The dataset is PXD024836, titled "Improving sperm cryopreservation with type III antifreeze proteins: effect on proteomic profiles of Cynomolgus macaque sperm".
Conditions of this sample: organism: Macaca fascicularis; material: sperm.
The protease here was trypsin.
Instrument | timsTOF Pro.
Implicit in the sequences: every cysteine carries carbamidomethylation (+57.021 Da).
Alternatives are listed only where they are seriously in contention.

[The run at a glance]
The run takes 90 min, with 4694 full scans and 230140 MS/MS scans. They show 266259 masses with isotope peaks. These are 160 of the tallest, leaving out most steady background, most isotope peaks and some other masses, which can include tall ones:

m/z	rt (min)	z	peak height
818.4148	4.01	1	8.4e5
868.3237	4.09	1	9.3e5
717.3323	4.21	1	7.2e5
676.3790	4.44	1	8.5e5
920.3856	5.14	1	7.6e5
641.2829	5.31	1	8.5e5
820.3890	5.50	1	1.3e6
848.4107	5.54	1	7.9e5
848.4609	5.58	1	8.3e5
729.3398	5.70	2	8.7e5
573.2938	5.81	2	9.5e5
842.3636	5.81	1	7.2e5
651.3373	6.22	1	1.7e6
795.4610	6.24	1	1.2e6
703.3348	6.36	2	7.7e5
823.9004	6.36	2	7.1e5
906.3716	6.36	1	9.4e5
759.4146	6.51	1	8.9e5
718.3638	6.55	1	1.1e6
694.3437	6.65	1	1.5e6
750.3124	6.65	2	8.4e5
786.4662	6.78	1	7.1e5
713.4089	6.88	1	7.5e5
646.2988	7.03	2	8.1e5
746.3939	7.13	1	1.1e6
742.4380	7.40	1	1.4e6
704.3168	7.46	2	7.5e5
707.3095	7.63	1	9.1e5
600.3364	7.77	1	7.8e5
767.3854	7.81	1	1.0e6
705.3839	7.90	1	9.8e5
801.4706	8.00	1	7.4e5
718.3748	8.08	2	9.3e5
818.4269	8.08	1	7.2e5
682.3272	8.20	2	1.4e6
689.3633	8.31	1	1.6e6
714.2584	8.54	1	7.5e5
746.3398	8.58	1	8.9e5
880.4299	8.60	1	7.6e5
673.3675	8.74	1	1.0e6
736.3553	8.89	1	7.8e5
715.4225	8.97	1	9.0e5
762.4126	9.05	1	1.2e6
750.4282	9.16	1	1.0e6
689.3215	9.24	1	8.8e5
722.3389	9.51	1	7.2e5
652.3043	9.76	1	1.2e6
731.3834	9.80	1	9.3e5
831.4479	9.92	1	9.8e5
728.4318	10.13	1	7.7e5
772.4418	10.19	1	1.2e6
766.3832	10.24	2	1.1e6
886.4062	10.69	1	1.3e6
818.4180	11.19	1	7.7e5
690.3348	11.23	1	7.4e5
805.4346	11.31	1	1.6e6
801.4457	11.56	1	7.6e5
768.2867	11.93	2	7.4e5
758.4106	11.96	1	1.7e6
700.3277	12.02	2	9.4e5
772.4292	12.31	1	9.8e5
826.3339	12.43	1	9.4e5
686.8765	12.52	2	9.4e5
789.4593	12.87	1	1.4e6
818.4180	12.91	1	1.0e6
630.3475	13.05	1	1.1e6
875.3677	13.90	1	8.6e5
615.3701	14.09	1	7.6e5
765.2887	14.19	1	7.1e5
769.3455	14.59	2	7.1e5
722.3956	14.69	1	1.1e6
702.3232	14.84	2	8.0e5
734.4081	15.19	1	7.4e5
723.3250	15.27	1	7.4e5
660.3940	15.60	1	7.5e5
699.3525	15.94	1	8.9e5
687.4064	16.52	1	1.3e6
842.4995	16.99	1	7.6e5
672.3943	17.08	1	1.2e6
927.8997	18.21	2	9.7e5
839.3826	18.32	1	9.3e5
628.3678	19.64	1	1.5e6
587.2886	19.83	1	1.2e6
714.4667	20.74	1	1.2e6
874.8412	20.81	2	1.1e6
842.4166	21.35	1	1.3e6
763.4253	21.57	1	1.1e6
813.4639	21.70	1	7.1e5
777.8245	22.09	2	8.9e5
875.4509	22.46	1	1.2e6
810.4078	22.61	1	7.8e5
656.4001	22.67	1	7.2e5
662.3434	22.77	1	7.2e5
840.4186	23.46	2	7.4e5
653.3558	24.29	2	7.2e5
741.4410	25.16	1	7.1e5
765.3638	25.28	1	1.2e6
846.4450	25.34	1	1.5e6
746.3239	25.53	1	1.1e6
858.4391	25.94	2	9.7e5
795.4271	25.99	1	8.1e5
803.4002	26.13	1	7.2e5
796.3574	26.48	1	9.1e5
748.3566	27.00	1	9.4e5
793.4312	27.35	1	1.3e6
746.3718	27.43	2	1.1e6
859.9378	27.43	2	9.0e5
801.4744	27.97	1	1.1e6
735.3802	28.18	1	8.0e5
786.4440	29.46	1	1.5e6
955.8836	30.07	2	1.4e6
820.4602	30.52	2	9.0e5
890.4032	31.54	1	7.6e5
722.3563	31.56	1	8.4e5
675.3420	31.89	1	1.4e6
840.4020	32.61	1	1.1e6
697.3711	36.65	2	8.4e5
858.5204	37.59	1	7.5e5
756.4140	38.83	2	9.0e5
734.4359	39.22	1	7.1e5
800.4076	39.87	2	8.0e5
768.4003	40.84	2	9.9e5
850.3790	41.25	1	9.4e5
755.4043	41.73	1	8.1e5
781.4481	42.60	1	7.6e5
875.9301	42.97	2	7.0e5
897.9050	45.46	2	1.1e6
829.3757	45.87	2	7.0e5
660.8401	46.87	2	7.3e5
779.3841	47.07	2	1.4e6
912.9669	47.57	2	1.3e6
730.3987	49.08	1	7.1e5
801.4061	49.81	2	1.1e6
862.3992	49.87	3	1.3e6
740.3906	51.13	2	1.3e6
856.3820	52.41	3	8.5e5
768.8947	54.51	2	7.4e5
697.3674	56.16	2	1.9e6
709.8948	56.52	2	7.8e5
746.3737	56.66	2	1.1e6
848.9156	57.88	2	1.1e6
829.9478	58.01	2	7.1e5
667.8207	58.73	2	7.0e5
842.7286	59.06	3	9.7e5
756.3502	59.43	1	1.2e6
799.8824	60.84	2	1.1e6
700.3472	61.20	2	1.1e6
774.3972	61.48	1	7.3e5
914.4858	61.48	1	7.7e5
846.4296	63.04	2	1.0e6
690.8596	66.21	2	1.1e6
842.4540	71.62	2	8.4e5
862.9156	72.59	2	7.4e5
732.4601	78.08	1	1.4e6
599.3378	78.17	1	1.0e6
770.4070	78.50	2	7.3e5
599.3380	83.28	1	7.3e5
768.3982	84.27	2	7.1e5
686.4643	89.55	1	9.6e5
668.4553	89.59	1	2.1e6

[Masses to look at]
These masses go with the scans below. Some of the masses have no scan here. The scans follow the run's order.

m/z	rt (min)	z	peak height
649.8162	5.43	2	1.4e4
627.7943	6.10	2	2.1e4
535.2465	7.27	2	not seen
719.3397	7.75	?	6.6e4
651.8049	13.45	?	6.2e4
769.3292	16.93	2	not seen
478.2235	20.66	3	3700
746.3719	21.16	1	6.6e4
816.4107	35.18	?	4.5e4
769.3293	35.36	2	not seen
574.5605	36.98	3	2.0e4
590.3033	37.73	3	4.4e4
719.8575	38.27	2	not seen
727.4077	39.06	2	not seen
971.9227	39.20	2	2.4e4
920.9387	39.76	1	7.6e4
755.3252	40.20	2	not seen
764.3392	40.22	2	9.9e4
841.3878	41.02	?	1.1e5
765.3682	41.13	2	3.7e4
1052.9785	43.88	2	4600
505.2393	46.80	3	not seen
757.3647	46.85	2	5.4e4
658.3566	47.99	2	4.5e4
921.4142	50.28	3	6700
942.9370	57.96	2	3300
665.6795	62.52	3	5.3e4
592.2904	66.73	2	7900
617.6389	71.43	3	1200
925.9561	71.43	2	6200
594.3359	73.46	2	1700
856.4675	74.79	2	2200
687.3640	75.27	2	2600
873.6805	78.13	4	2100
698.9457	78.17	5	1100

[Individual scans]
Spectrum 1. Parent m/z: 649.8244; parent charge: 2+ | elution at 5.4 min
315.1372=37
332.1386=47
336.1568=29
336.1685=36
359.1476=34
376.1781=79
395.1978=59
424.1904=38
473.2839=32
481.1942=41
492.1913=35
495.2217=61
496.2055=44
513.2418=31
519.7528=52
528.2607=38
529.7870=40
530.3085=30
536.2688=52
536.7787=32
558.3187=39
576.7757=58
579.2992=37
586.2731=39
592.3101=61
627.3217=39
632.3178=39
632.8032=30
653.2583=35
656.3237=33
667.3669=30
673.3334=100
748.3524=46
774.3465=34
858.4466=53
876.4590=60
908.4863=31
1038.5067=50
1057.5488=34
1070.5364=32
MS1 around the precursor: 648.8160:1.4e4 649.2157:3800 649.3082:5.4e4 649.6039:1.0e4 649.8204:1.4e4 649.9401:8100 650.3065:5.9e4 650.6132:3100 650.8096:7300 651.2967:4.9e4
Leading candidate: DIGHHLIHN(+0.98)NK
Match confidence: 90%
Not ruled out: DIGHHLIHNN(+0.98)K, probability 10%
Fragment matches (top candidate):
  359.1476 y3-NH3+
  376.1781 y3+
  495.2217 y4-H2O+
  496.2055 y4-NH3+
  519.7528 b9++
  576.7757 b10++
  592.3101 y10++
  673.3334 b6+
  876.4590 y7+
  1038.5067 b9+
  1070.5364 y9+

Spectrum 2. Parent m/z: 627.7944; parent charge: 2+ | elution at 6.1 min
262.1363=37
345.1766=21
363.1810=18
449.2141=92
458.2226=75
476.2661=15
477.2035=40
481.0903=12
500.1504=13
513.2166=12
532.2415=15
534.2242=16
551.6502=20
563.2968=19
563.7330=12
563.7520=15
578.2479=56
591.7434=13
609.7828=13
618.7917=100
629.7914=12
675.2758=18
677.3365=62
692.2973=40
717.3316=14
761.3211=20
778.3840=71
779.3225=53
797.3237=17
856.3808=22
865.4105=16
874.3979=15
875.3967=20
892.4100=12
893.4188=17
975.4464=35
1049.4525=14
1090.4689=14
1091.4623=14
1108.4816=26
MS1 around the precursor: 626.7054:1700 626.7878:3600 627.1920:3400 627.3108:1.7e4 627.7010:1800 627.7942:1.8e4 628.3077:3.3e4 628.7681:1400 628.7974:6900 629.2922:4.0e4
Leading candidate: EID(-18.01)HTNSLTDK
Match confidence: 50%
Not ruled out: E(-18.01)IDHTNSLTDK, probability 40%
Fragment matches (top candidate):
  262.1363 y2+
  345.1766 y3-H2O+
  363.1810 y3+
  449.2141 y8-H2O++
  458.2226 y8++
  476.2661 y4+
  477.2035 b4+
  563.2968 y5+
  578.2479 b5+
  618.7917 p-H2O++
  675.2758 b6-NH3+
  677.3365 y6+
  692.2973 b6+
  761.3211 b7-H2O+
  778.3840 y7+
  779.3225 b7+
  874.3979 b8-H2O+
  892.4100 b8+
  975.4464 b9-H2O+
  1090.4689 b10-H2O+
  1091.4623 b10-NH3+
  1108.4816 b10+

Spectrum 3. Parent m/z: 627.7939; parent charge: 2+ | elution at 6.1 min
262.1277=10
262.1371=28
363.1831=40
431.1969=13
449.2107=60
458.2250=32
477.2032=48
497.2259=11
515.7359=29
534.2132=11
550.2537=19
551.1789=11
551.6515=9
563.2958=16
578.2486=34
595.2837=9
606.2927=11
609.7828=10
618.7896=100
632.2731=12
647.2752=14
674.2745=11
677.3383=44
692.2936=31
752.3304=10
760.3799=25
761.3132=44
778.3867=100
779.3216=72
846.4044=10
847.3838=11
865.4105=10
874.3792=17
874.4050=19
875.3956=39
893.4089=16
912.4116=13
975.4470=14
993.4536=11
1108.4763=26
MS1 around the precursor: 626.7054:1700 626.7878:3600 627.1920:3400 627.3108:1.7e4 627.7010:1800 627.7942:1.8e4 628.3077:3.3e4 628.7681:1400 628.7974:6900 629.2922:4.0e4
Leading candidate: (-18.01)-EIDHTNSLTDK
Match confidence: 70%
Not ruled out: something else, probability 30%
Fragment matches:
  262.1371 y2+
  363.1831 y3+
  449.2107 a4+
  458.2250 y8++
  477.2032 b4+
  497.2259 b9++
  515.7359 y9++
  550.2537 a5+
  563.2958 y5+
  578.2486 b5+
  618.7896 p-H2O++
  674.2745 b6-H2O+
  677.3383 y6+
  692.2936 b6+
  760.3799 y7-H2O+
  761.3132 b7-H2O+
  778.3867 y7+
  779.3216 b7+
  874.4050 b8-H2O+
  975.4470 b9-H2O+
  993.4536 b9+
  1108.4763 b10+

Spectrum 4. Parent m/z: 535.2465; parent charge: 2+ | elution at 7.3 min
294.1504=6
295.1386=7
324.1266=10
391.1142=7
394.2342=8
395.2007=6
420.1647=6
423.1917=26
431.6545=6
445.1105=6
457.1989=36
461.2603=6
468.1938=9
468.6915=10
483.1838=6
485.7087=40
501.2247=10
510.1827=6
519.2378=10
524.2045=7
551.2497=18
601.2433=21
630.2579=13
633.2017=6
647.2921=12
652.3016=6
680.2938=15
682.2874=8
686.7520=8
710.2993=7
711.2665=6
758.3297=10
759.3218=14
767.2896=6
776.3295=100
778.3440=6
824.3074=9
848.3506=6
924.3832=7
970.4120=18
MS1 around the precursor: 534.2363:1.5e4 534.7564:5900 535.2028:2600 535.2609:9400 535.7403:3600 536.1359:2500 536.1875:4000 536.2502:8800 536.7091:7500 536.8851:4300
Leading candidate: VGHEQEEGGK
Match confidence: 99%
Not ruled out: nothing close
Fragment matches:
  294.1504 b3+
  324.1266 GHE internal
  395.2007 a4+
  423.1917 b4+
  457.1989 y8++
  485.7087 y9++
  501.2247 y5-H2O+
  519.2378 y5+
  524.2045 HEQE internal
  551.2497 b5+
  630.2579 y6-NH3+
  647.2921 y6+
  652.3016 a6+
  680.2938 b6+
  758.3297 y7-H2O+
  776.3295 y7+
  848.3506 b8-H2O+
  970.4120 y9+

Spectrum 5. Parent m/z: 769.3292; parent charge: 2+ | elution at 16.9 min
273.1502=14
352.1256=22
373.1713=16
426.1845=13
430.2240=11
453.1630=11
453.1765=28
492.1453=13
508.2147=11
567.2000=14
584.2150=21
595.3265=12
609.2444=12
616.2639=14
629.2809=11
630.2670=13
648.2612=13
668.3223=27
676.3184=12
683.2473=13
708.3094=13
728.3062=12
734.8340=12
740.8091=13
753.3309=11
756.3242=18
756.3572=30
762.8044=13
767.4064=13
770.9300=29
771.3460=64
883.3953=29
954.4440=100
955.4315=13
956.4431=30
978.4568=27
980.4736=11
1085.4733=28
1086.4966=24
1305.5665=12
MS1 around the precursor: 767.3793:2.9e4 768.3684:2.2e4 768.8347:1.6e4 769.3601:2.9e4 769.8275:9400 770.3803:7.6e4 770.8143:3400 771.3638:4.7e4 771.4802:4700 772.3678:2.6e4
Leading candidate: TMGYMAQSTQYEK
Match confidence: 85%
Not ruled out: something else, probability 15%
Fragment matches:
  453.1765 b4+
  584.2150 b5+
  616.2639 y10-NH3++
  668.3223 y5+
  954.4440 y8+
  1305.5665 y11+

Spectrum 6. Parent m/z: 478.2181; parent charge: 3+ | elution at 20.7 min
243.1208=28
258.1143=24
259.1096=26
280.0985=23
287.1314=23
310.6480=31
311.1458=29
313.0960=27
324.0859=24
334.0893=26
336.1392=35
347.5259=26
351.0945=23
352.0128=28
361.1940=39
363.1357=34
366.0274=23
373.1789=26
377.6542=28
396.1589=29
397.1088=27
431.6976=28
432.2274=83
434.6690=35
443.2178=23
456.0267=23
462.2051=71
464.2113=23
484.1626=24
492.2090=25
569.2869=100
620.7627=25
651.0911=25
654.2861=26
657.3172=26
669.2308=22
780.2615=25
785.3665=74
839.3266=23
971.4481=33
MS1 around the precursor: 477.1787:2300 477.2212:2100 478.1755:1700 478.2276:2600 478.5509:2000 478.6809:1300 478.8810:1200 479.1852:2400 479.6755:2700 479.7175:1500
Leading candidate: (-17.03)-QHNVWESHAWR
Match confidence: 99%
Not ruled out: nothing close
Fragment matches:
  361.1940 y2+
  363.1357 b3+
  432.2274 y3+
  462.2051 b4+
  492.2090 b8-H2O++
  569.2869 y4+
  620.7627 b10-H2O++
  785.3665 y6+
  971.4481 y7+

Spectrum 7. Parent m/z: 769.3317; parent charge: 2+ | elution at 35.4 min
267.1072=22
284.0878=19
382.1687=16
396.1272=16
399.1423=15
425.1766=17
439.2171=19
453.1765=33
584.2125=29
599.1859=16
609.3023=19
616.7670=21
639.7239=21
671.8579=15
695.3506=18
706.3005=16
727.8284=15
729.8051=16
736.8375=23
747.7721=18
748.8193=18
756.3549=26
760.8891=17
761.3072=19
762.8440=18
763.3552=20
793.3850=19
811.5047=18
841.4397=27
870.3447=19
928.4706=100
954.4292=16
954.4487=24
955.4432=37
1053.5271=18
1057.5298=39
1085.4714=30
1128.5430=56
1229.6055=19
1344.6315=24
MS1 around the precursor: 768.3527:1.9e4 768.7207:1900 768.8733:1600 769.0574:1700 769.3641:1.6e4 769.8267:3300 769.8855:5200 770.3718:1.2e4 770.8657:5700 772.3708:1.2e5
Same precursor as scan 5, but 18 min later. The peaks in common include that scan's b4+, b5+ and y8+.
Leading candidate: TMGYMAQSTQYEK
Match confidence: 55%
Not ruled out: something else, probability 45%
Fragment matches:
  439.2171 y3+
  453.1765 b4+
  584.2125 b5+
  870.3447 b8+
  954.4487 y8+

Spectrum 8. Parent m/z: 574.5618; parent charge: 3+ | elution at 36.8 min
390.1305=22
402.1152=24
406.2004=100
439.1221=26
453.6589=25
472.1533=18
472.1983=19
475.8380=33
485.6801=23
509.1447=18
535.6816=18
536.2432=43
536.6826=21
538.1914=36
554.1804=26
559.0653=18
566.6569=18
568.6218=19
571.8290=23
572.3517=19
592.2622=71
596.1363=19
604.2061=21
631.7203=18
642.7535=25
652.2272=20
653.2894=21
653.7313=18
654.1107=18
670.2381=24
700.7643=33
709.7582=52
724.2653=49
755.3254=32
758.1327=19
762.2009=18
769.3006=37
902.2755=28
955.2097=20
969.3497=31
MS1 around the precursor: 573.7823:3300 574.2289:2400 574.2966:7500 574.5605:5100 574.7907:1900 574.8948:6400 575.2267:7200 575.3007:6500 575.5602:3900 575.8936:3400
Leading candidate: unidentified

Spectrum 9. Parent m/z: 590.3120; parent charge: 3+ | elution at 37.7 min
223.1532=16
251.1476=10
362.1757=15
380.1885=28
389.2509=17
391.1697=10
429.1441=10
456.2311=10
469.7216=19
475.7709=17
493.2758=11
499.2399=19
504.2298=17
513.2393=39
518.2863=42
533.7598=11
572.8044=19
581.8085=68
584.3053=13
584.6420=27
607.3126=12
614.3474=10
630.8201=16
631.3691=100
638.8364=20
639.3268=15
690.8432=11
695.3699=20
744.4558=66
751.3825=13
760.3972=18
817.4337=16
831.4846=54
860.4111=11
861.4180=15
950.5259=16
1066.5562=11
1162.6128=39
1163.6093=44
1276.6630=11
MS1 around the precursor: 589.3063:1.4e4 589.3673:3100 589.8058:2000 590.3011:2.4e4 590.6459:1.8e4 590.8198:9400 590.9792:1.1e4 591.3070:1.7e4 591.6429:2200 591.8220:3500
Leading candidate: not identified

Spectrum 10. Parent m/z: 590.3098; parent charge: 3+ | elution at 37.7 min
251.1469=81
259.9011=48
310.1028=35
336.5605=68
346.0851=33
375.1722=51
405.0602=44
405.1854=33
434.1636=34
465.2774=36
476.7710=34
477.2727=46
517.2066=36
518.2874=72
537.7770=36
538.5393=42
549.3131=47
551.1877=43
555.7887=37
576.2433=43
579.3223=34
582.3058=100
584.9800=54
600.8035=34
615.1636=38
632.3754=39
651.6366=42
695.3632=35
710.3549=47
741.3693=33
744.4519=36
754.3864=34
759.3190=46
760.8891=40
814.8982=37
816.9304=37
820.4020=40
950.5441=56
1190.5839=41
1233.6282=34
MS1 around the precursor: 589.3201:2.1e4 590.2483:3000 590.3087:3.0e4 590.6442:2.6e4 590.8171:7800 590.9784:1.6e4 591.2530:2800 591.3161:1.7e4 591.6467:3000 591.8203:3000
Leading candidate: HLEINPDHS(-18.01)IIETLR
Match confidence: 35%
Not ruled out: something else, probability 65%
Fragment matches:
  251.1469 b2+
  518.2874 y4+
  695.3632 y12++
  741.3693 b13++
  744.4519 y6+
  1233.6282 b11-H2O+

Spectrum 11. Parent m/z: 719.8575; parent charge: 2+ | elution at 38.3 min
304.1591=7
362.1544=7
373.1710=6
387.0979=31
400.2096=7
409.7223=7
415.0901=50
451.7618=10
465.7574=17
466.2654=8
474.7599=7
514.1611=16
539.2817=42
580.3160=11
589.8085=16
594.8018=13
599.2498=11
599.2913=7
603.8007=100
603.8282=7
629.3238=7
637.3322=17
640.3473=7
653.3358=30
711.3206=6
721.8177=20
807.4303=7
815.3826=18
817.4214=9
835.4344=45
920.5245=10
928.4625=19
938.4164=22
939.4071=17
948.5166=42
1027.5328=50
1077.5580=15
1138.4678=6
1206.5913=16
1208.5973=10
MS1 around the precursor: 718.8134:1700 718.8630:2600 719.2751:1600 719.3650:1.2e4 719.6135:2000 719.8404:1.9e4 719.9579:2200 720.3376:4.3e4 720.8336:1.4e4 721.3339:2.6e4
Leading candidate: PGRPATGPTIEEVD
Match confidence: 99%
Not ruled out: nothing close
Fragment matches:
  362.1544 y3+
  465.7574 b10-H2O++
  474.7599 b10++
  539.2817 b11++
  580.3160 b6+
  594.8018 b12-H2O++
  603.8007 b12++
  637.3322 b7+
  653.3358 b13++
  817.4214 b9-H2O+
  835.4344 b9+
  920.5245 a10+
  948.5166 b10+
  1077.5580 b11+
  1206.5913 b12+

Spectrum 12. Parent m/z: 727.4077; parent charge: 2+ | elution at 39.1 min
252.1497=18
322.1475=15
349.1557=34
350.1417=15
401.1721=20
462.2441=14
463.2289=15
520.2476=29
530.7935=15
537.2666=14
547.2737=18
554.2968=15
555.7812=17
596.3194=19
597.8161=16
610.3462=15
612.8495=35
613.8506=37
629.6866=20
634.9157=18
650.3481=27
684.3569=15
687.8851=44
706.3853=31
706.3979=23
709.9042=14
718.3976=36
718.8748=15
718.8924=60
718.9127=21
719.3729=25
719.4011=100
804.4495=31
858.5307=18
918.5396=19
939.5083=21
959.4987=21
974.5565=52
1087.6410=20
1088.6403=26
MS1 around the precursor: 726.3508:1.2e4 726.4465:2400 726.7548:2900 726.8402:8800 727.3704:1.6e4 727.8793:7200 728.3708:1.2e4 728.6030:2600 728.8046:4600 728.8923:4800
Leading candidate: QTHLGLPVFNTVK
Match confidence: 90%
Not ruled out: nothing close
Fragment matches:
  349.1557 b3-H2O+
  350.1417 b3-NH3+
  462.2441 b4-H2O+
  463.2289 b4-NH3+
  520.2476 b5-NH3+
  537.2666 b5+
  554.2968 b10++
  612.8495 y11++
  650.3481 b6+
  718.3976 p-H2O++
  718.8924 p-NH3++
  804.4495 y7+
  974.5565 y9+
  1087.6410 y10+
  1088.6403 y10+ isotope

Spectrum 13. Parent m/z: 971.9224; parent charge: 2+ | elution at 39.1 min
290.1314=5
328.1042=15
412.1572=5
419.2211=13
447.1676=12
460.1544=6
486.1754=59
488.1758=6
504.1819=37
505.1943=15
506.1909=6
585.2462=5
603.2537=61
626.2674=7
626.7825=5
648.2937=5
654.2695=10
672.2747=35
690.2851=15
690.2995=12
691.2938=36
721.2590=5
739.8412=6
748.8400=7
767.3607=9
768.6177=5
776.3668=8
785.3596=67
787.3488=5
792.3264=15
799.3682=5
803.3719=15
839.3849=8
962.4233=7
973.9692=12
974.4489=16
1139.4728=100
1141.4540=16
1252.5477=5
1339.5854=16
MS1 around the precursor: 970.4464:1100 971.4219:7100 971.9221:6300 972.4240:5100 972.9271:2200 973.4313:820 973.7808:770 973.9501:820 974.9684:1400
Leading candidate: (+43.01)-STDTGVSLPSYEEDQGSK
Match confidence: 35%
Not ruled out: something else, probability 65%
Fragment matches:
  419.2211 y4+
  626.7825 y11++
  691.2938 b7+
  721.2590 PSYEED internal
  739.8412 y14-NH3++
  792.3264 y7+
  1139.4728 y10+
  1252.5477 y11+
  1339.5854 y12+

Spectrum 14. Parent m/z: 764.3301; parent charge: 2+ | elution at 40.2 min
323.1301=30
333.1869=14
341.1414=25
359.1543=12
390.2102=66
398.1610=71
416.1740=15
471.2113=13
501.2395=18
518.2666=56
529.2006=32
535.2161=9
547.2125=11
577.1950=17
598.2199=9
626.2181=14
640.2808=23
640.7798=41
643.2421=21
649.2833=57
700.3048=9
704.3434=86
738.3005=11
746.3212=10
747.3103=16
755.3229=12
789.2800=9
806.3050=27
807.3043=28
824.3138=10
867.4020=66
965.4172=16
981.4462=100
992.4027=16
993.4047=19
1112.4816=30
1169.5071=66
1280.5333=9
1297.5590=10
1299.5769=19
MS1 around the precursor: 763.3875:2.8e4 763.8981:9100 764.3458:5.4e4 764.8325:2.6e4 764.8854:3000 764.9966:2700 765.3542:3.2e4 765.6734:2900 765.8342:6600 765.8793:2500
Leading candidate: ETQGMNYWQGWK
Match confidence: 99%
Not ruled out: nothing close
Fragment matches:
  333.1869 y2+
  341.1414 b3-H2O+
  359.1543 b3+
  390.2102 y3+
  398.1610 b4-H2O+
  416.1740 b4+
  501.2395 y4-NH3+
  518.2666 y4+
  529.2006 b5-H2O+
  547.2125 b5+
  640.7798 y10-NH3++
  643.2421 b6-H2O+
  649.2833 y10++
  704.3434 y5+
  755.3229 p-H2O++
  806.3050 b7-H2O+
  807.3043 b7-H2O+ isotope
  824.3138 b7+
  867.4020 y6+
  981.4462 y7+
  1112.4816 y8+
  1169.5071 y9+
  1280.5333 y10-NH3+
  1297.5590 y10+

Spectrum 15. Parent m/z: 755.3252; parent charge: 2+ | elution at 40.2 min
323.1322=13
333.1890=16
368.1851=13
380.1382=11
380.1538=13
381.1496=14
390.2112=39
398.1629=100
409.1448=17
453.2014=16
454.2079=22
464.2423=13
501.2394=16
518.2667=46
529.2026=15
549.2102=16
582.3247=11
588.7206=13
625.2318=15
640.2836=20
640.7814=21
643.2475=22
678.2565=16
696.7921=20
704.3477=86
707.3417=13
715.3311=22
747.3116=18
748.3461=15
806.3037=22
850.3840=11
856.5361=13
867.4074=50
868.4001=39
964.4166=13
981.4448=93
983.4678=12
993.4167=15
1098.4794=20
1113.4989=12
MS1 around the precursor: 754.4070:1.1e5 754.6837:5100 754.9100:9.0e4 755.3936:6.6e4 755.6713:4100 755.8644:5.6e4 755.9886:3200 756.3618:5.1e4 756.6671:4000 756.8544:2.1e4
Compared with scan 14, the neutral mass is about 18.01 Da lighter. Recurring here: that scan's y2+, y3+, y4+, y5+, y6+ and y7+. Moved by the same mass: scan 14's b4+ to 398.1629, b5+ to 529.2026, b7+ to 806.3037.
Leading candidate: (-18.01)-ETQGMNYWQGWK
Match confidence: 75%
Not ruled out: something else, probability 25%
Fragment matches:
  323.1322 b3-H2O+
  333.1890 y2+
  380.1538 b4-H2O+
  390.2112 y3+
  398.1629 b4+
  501.2394 y4-NH3+
  518.2667 y4+
  529.2026 b5+
  625.2318 b6-H2O+
  640.7814 y10-NH3++
  643.2475 b6+
  704.3477 y5+
  806.3037 b7+
  850.3840 y6-NH3+
  867.4074 y6+
  964.4166 y7-NH3+
  981.4448 y7+

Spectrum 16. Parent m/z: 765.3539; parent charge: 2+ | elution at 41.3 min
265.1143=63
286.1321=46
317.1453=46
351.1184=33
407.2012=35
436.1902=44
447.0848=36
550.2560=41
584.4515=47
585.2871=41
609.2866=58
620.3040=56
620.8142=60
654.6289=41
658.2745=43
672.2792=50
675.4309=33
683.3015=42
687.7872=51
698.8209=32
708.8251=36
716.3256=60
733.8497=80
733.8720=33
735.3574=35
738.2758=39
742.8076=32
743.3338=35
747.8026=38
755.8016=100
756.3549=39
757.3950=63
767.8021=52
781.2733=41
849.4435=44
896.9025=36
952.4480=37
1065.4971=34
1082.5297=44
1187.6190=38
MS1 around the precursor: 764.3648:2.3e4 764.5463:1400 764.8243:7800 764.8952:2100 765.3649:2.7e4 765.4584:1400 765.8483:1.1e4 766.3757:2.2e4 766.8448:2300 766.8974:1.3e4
Leading candidate: no peptide assigned

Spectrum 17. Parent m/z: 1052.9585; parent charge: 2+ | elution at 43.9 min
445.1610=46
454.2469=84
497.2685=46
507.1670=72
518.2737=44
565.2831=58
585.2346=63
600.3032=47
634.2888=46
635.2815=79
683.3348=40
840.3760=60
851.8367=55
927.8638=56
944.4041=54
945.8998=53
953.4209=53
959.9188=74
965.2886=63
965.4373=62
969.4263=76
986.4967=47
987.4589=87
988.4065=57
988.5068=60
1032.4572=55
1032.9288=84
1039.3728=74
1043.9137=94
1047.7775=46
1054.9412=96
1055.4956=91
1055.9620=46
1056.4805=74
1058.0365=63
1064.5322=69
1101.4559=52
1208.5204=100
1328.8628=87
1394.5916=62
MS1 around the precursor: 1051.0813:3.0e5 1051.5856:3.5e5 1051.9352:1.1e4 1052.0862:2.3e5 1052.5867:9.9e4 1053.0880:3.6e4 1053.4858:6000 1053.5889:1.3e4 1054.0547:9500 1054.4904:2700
Leading candidate: APWVEQEGPEYWDQNTR
Match confidence: 55%
Not ruled out: something else, probability 45%
Fragment matches:
  454.2469 b4+
  518.2737 y4+
  565.2831 b5-H2O+
  840.3760 b7+
  959.9188 y15-H2O++
  1208.5204 y9+
  1394.5916 y11+

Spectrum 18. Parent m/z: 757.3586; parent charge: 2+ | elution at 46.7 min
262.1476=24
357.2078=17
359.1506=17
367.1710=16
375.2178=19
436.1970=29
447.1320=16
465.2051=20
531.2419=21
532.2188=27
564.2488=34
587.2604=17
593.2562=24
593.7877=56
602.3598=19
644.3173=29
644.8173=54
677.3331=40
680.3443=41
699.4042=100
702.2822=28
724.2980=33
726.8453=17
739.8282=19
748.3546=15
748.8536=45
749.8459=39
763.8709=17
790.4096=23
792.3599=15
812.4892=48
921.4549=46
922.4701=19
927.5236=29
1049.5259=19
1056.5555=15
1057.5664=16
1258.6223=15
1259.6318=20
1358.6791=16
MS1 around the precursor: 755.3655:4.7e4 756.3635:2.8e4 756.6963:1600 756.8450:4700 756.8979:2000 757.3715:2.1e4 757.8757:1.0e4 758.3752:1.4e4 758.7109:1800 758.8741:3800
Leading candidate: PETHQMLLQTCR
Match confidence: 99%
Not ruled out: nothing close
Fragment matches:
  367.1710 THQ internal
  436.1970 y3+
  465.2051 b4+
  531.2419 b9-NH3++
  564.2488 y4+
  593.2562 b5+
  593.7877 y9++
  644.3173 y10++
  677.3331 y5+
  724.2980 b6+
  748.3546 p-H2O++
  748.8536 p-NH3++
  790.4096 y6+
  921.4549 y7+
  1049.5259 y8+

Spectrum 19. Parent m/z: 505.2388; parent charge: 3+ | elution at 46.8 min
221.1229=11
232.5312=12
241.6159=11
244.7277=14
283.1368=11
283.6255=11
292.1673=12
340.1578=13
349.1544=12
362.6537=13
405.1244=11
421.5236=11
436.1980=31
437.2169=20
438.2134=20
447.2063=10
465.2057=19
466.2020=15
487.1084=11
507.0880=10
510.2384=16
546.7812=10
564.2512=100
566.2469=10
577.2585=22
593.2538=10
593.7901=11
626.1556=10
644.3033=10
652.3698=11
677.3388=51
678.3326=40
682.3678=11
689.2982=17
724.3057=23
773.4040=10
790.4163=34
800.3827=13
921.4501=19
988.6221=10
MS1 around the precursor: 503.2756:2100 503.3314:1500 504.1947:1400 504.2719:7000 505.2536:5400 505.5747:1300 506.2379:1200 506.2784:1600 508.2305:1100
The same neutral mass as scan 18, at another charge and at about the same time. Shared peaks include scan 18's b6+, y3+, y4+, y5+, y6+, y7+, y9++ and y10++.
Leading candidate: PETHQMLLQTCR
Match confidence: 99%
Not ruled out: nothing close
Fragment matches:
  362.6537 b6++
  436.1980 y3+
  465.2057 b4+
  564.2512 y4+
  593.2538 b5+
  593.7901 y9++
  644.3033 y10++
  677.3388 y5+
  724.3057 b6+
  773.4040 y6-NH3+
  790.4163 y6+
  921.4501 y7+

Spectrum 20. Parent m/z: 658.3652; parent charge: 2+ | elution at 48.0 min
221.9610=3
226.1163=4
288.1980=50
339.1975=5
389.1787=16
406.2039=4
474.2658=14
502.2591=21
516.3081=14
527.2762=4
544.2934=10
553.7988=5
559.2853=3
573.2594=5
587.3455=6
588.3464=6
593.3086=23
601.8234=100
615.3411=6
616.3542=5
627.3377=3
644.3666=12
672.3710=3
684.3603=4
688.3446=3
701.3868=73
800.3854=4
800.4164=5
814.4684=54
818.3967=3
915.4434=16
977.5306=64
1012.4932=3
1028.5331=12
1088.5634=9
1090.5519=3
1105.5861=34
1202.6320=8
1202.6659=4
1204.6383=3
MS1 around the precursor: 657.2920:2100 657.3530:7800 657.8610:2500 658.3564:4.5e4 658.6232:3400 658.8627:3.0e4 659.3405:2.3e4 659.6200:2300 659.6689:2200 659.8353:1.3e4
Leading candidate: IPQYLGQLDIR
Match confidence: 99%
Not ruled out: nothing close
Fragment matches:
  226.1163 PQ internal
  288.1980 y2+
  339.1975 b3+
  389.1787 PQY internal
  474.2658 a4+
  502.2591 b4+
  516.3081 y4+
  544.2934 y9-H2O++
  559.2853 PQYLG internal
  587.3455 a5+
  593.3086 y10-NH3++
  601.8234 y10++
  615.3411 b5+
  627.3377 y5-NH3+
  644.3666 y5+
  672.3710 b6+
  684.3603 y6-NH3+
  701.3868 y6+
  800.4164 b7+
  814.4684 y7+
  977.5306 y8+
  1028.5331 b9+
  1088.5634 y9-NH3+
  1105.5861 y9+
  1202.6320 y10+

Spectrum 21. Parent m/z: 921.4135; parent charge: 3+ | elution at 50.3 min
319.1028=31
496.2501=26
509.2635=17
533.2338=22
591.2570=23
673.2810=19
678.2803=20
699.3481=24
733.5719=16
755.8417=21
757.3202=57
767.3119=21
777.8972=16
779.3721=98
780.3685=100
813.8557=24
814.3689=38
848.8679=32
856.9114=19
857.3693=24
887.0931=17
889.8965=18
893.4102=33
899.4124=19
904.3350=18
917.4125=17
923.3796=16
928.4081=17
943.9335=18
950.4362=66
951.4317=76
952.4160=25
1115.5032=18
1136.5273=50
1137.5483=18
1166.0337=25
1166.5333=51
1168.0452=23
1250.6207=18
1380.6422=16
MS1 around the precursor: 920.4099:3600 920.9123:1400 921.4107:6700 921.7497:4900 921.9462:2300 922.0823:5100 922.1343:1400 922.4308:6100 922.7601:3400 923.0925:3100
Leading candidate: SACLTNTIHCPEELSVGNPEGAFMK
Match confidence: 90%
Not ruled out: nothing close
Fragment matches:
  319.1028 b3+
  496.2501 y4+
  533.2338 b5+
  757.3202 b13++
  779.3721 y7+
  780.3685 y7+ isotope
  813.8557 b14++
  848.8679 b15-NH3++
  857.3693 b15++
  893.4102 y8+
  950.4362 y9+
  951.4317 y17++
  1115.5032 y20++
  1136.5273 y11+
  1166.0337 y21++
  1166.5333 y21++ isotope

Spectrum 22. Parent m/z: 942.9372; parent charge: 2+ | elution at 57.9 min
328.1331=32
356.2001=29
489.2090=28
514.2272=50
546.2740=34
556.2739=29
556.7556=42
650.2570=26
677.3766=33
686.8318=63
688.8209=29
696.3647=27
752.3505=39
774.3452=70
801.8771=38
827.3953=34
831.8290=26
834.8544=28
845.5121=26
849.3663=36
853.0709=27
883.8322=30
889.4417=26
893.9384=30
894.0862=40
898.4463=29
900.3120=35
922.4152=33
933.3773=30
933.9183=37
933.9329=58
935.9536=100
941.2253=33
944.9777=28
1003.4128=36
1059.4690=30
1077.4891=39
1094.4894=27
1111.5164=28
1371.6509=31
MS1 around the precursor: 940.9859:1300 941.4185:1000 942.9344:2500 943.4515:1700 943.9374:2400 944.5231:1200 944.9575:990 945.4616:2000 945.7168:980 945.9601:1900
Leading candidate: PADVMPYPPHPPCPPGR
Match confidence: 30%
Not ruled out: something else, probability 70%
Fragment matches:
  514.2272 b5+
  556.2739 y10++
  774.3452 b7+
  933.9329 p-H2O++
  1371.6509 y12+

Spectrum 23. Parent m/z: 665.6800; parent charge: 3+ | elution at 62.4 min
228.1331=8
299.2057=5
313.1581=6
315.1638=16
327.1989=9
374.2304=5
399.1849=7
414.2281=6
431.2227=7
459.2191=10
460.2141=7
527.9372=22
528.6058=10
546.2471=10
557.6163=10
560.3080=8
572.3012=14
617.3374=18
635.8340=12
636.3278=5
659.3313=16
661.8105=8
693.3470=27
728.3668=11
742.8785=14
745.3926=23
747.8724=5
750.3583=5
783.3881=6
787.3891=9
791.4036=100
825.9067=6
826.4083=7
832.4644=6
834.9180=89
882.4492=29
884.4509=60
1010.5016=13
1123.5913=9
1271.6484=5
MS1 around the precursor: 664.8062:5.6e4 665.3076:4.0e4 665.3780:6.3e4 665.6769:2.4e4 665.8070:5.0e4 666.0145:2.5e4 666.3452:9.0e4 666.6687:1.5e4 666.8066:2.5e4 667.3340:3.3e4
Leading candidate: AGVVSPVDFLQHQGWGGIK
Match confidence: 99%
Not ruled out: nothing close
Fragment matches:
  228.1331 b3+
  299.2057 y3-H2O+
  327.1989 b4+
  374.2304 y4+
  399.1849 SPVD internal
  414.2281 b5+
  459.2191 PVDF internal
  560.3080 y5+
  572.3012 PVDFL internal
  617.3374 y6+
  635.8340 y11++
  693.3470 y12++
  728.3668 y7-NH3+
  742.8785 y13++
  745.3926 y7+
  791.4036 y14++
  825.9067 y15-H2O++
  826.4083 y15-NH3++
  834.9180 y15++
  882.4492 y8+
  884.4509 y16++
  1010.5016 y9+
  1123.5913 y10+

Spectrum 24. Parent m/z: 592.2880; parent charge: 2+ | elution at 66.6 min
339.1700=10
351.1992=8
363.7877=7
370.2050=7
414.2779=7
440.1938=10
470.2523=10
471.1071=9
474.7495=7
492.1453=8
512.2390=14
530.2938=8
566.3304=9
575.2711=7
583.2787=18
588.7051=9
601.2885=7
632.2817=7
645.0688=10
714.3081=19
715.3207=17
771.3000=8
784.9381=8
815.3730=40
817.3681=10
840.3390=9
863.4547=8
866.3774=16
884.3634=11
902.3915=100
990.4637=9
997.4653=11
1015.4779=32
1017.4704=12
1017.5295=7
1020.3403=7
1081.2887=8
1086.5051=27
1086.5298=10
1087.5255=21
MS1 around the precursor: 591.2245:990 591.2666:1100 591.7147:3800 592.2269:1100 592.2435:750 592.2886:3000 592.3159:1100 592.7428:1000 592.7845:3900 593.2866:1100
Leading candidate: PAISTMASSYR
Match confidence: 99%
Not ruled out: nothing close
Fragment matches:
  351.1992 b4-H2O+
  470.2523 b5+
  512.2390 y4+
  583.2787 y5+
  601.2885 b6+
  714.3081 y6+
  815.3730 y7+
  902.3915 y8+
  997.4653 y9-H2O+
  1015.4779 y9+
  1086.5298 y10+

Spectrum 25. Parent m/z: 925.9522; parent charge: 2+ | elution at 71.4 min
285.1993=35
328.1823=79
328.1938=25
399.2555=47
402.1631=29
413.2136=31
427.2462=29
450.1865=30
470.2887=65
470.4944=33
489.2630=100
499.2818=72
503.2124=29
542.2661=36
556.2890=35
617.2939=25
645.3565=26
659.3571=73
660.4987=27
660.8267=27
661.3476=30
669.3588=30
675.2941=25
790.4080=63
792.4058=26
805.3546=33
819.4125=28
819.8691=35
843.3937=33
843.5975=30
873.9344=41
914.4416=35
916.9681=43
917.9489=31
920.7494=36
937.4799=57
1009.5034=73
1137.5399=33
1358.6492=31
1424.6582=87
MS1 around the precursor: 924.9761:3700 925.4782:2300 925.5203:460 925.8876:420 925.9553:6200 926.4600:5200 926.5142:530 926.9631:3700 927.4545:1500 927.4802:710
Leading candidate: LVDVADTEAFMGIINDK
Match confidence: 90%
Not ruled out: nothing close
Fragment matches:
  328.1823 b3+
  399.2555 a4+
  427.2462 b4+
  489.2630 y4+
  659.3571 y6+
  790.4080 y7+
  819.8691 y15++
  843.3937 b8+
  914.4416 b9+
  916.9681 p-H2O++
  937.4799 y8+
  1137.5399 y10+
  1424.6582 y13+

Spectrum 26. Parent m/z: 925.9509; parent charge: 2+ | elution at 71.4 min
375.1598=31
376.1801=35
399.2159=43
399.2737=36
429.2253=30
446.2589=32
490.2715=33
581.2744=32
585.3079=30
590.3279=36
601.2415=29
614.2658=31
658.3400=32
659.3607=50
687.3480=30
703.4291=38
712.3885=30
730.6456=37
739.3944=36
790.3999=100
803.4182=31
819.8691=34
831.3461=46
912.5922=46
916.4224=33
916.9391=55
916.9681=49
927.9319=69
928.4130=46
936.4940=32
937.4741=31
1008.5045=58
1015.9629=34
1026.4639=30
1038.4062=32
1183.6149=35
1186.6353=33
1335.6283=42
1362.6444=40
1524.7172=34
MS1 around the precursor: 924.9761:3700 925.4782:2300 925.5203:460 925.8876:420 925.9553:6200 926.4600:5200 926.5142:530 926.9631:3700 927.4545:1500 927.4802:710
Same precursor as scan 25 and at about the same time. The peaks in common include that scan's y6+, y7+, y8+ and y15++.
Leading candidate: LVDVADTEAFMGIINDK
Match confidence: 90%
Not ruled out: nothing close
Fragment matches:
  376.1801 y3+
  585.3079 y5-NH3+
  659.3607 y6+
  790.3999 y7+
  819.8691 y15++
  916.9681 p-H2O++
  937.4741 y8+
  1008.5045 y9+
  1335.6283 y12-H2O+
  1362.6444 b13+

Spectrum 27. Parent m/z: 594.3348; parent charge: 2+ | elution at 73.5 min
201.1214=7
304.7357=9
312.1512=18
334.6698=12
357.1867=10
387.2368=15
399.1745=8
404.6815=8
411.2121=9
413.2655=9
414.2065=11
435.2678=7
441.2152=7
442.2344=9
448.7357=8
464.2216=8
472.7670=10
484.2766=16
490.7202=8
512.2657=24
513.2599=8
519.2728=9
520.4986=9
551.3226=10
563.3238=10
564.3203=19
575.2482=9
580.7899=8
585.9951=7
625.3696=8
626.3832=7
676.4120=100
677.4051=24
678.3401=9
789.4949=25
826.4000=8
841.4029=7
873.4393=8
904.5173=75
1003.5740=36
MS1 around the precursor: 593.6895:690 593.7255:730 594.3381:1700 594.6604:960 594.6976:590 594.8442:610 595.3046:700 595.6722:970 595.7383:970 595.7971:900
Leading candidate: SPVDILQIFR
Match confidence: 99%
Not ruled out: nothing close
Fragment matches:
  312.1512 PVD internal
  435.2678 y3+
  512.2657 b5+
  563.3238 y4+
  676.4120 y5+
  789.4949 y6+
  904.5173 y7+
  1003.5740 y8+

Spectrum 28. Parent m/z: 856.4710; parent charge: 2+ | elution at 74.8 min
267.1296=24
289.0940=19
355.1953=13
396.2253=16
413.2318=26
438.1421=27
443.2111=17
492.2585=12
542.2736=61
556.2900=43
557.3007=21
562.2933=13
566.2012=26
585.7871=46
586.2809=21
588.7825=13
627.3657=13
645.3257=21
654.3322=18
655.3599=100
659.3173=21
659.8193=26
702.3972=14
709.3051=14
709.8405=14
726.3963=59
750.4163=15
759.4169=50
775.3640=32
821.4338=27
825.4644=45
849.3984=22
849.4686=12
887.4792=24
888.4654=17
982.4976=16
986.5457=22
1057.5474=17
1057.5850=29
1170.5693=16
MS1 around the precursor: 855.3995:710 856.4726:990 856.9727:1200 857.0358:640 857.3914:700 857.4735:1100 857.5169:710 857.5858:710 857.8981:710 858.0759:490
Leading candidate: IEIEAVAVQGPLTTASL
Match confidence: 90%
Not ruled out: nothing close
Fragment matches:
  443.2111 EIEA internal
  492.2585 y5+
  556.2900 b5+
  627.3657 a6+
  655.3599 b6+
  702.3972 y7+
  726.3963 b7+
  759.4169 y8+
  825.4644 b8+
  887.4792 y9+
  986.5457 y10+
  1057.5850 y11+

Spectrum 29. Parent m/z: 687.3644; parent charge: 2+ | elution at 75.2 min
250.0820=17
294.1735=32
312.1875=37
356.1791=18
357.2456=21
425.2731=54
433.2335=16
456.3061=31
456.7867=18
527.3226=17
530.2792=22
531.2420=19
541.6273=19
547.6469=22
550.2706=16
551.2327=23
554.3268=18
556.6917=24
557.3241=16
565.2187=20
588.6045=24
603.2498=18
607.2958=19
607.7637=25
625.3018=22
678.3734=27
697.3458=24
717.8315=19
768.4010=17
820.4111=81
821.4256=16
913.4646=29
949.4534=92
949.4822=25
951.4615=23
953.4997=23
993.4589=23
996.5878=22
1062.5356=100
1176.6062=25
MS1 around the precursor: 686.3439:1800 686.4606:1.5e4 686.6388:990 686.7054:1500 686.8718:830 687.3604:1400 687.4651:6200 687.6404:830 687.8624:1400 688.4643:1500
Leading candidate: PTLLEGLTELCK
Match confidence: 70%
Not ruled out: something else, probability 30%
Fragment matches:
  294.1735 b3-H2O+
  312.1875 b3+
  425.2731 b4+
  820.4111 y7+
  949.4534 y8+
  1062.5356 y9+

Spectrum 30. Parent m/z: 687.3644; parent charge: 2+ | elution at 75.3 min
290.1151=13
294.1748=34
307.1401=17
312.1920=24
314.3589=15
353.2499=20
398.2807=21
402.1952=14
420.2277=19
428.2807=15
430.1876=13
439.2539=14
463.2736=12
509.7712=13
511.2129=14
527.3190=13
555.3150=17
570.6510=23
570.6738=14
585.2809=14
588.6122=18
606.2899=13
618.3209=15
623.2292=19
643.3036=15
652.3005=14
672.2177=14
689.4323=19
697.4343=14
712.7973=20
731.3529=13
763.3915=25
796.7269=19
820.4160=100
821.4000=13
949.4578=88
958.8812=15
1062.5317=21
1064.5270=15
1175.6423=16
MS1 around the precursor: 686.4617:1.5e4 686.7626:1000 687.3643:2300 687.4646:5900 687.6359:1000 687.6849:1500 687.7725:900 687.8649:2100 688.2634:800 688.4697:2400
Leading candidate: PTLLEGLTELCK
Match confidence: 99%
Not ruled out: nothing close
Fragment matches:
  290.1151 y2-NH3+
  294.1748 b3-H2O+
  307.1401 y2+
  312.1920 b3+
  402.1952 y7-NH3++
  420.2277 y3+
  763.3915 y6+
  820.4160 y7+
  949.4578 y8+
  1062.5317 y9+
  1175.6423 y10+

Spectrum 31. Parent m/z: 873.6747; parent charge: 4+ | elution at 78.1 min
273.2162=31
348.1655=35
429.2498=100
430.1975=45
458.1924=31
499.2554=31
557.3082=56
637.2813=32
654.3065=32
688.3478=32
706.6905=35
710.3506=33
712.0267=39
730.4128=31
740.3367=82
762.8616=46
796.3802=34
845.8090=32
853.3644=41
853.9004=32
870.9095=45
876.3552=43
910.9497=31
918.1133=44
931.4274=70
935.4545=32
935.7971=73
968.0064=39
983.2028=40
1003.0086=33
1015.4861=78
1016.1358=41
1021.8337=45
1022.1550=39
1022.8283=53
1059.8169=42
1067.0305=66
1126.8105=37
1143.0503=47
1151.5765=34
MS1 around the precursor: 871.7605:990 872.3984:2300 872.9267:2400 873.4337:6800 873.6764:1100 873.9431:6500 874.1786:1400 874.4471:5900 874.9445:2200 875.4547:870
Leading candidate: MALIQMGSVEEAVQALIDLHN(+0.98)HDLGENHHLR
Match confidence: 20%
Not ruled out: MALIQMGSVEEAVQALIDLHNHDLGEN(+0.98)HHLR, probability 15%; something else, probability 65%
Fragment matches (top candidate):
  429.2498 b4+
  557.3082 b5+
  688.3478 b6+
  740.3367 y12++
  910.9497 y15++
  935.4545 y25+++
  935.7971 y25+++ isotope
  1003.0086 y17++
  1021.8337 y27+++
  1067.0305 y18++

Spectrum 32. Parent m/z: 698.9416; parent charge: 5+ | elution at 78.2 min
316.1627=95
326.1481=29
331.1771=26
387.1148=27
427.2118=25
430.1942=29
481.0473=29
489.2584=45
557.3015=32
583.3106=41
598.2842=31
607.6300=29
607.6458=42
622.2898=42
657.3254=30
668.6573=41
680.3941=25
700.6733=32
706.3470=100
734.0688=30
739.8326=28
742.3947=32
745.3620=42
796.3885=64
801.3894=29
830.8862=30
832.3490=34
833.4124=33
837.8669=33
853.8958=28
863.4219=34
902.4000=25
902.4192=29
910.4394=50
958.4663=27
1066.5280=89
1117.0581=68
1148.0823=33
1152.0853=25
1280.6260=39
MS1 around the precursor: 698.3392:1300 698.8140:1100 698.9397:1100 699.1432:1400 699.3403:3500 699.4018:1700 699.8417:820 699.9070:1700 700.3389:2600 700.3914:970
Leading candidate: MALIQMGSVEEAVQALIDLHNHDLGENHHLR
Match confidence: 90%
Not ruled out: nothing close
Fragment matches:
  316.1627 b3+
  557.3015 b5+
  668.6573 y17+++
  739.8326 y12++
  745.3620 b7+
  796.3885 y13++
  853.8958 y14++
  910.4394 y15++
  958.4663 y8-NH3+
  1066.5280 y18++
  1280.6260 y22++

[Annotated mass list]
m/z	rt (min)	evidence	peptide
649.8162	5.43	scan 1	DIGHHLIHN(+0.98)NK (site uncertain)
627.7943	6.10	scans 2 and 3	(-18.01)-EIDHTNSLTDK (uncertain)
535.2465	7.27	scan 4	VGHEQEEGGK
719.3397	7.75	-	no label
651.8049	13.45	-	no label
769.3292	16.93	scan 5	TMGYMAQSTQYEK
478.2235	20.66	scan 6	(-17.03)-QHNVWESHAWR
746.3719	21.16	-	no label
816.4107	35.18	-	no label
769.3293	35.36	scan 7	TMGYMAQSTQYEK (uncertain)
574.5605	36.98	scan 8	no label
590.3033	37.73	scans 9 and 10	HLEINPDHS(-18.01)IIETLR (only a guess)
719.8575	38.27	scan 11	PGRPATGPTIEEVD
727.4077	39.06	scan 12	QTHLGLPVFNTVK
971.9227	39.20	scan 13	(+43.01)-STDTGVSLPSYEEDQGSK (only a guess)
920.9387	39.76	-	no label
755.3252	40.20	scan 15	(-18.01)-ETQGMNYWQGWK (uncertain)
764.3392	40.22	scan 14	ETQGMNYWQGWK
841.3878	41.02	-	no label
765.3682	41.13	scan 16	no label
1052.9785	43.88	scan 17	APWVEQEGPEYWDQNTR (uncertain)
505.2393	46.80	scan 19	PETHQMLLQTCR
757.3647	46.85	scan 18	PETHQMLLQTCR
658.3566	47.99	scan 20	IPQYLGQLDIR
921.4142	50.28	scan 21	SACLTNTIHCPEELSVGNPEGAFMK
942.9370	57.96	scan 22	PADVMPYPPHPPCPPGR (only a guess)
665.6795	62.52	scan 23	AGVVSPVDFLQHQGWGGIK
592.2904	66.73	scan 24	PAISTMASSYR
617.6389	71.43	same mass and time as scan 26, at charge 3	LVDVADTEAFMGIINDK
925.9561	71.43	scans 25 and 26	LVDVADTEAFMGIINDK
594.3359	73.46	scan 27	SPVDILQIFR
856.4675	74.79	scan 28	IEIEAVAVQGPLTTASL
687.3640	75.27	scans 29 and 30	PTLLEGLTELCK
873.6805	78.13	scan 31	MALIQMGSVEEAVQALIDLHN(+0.98)HDLGENHHLR (only a guess)
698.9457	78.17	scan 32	MALIQMGSVEEAVQALIDLHNHDLGENHHLR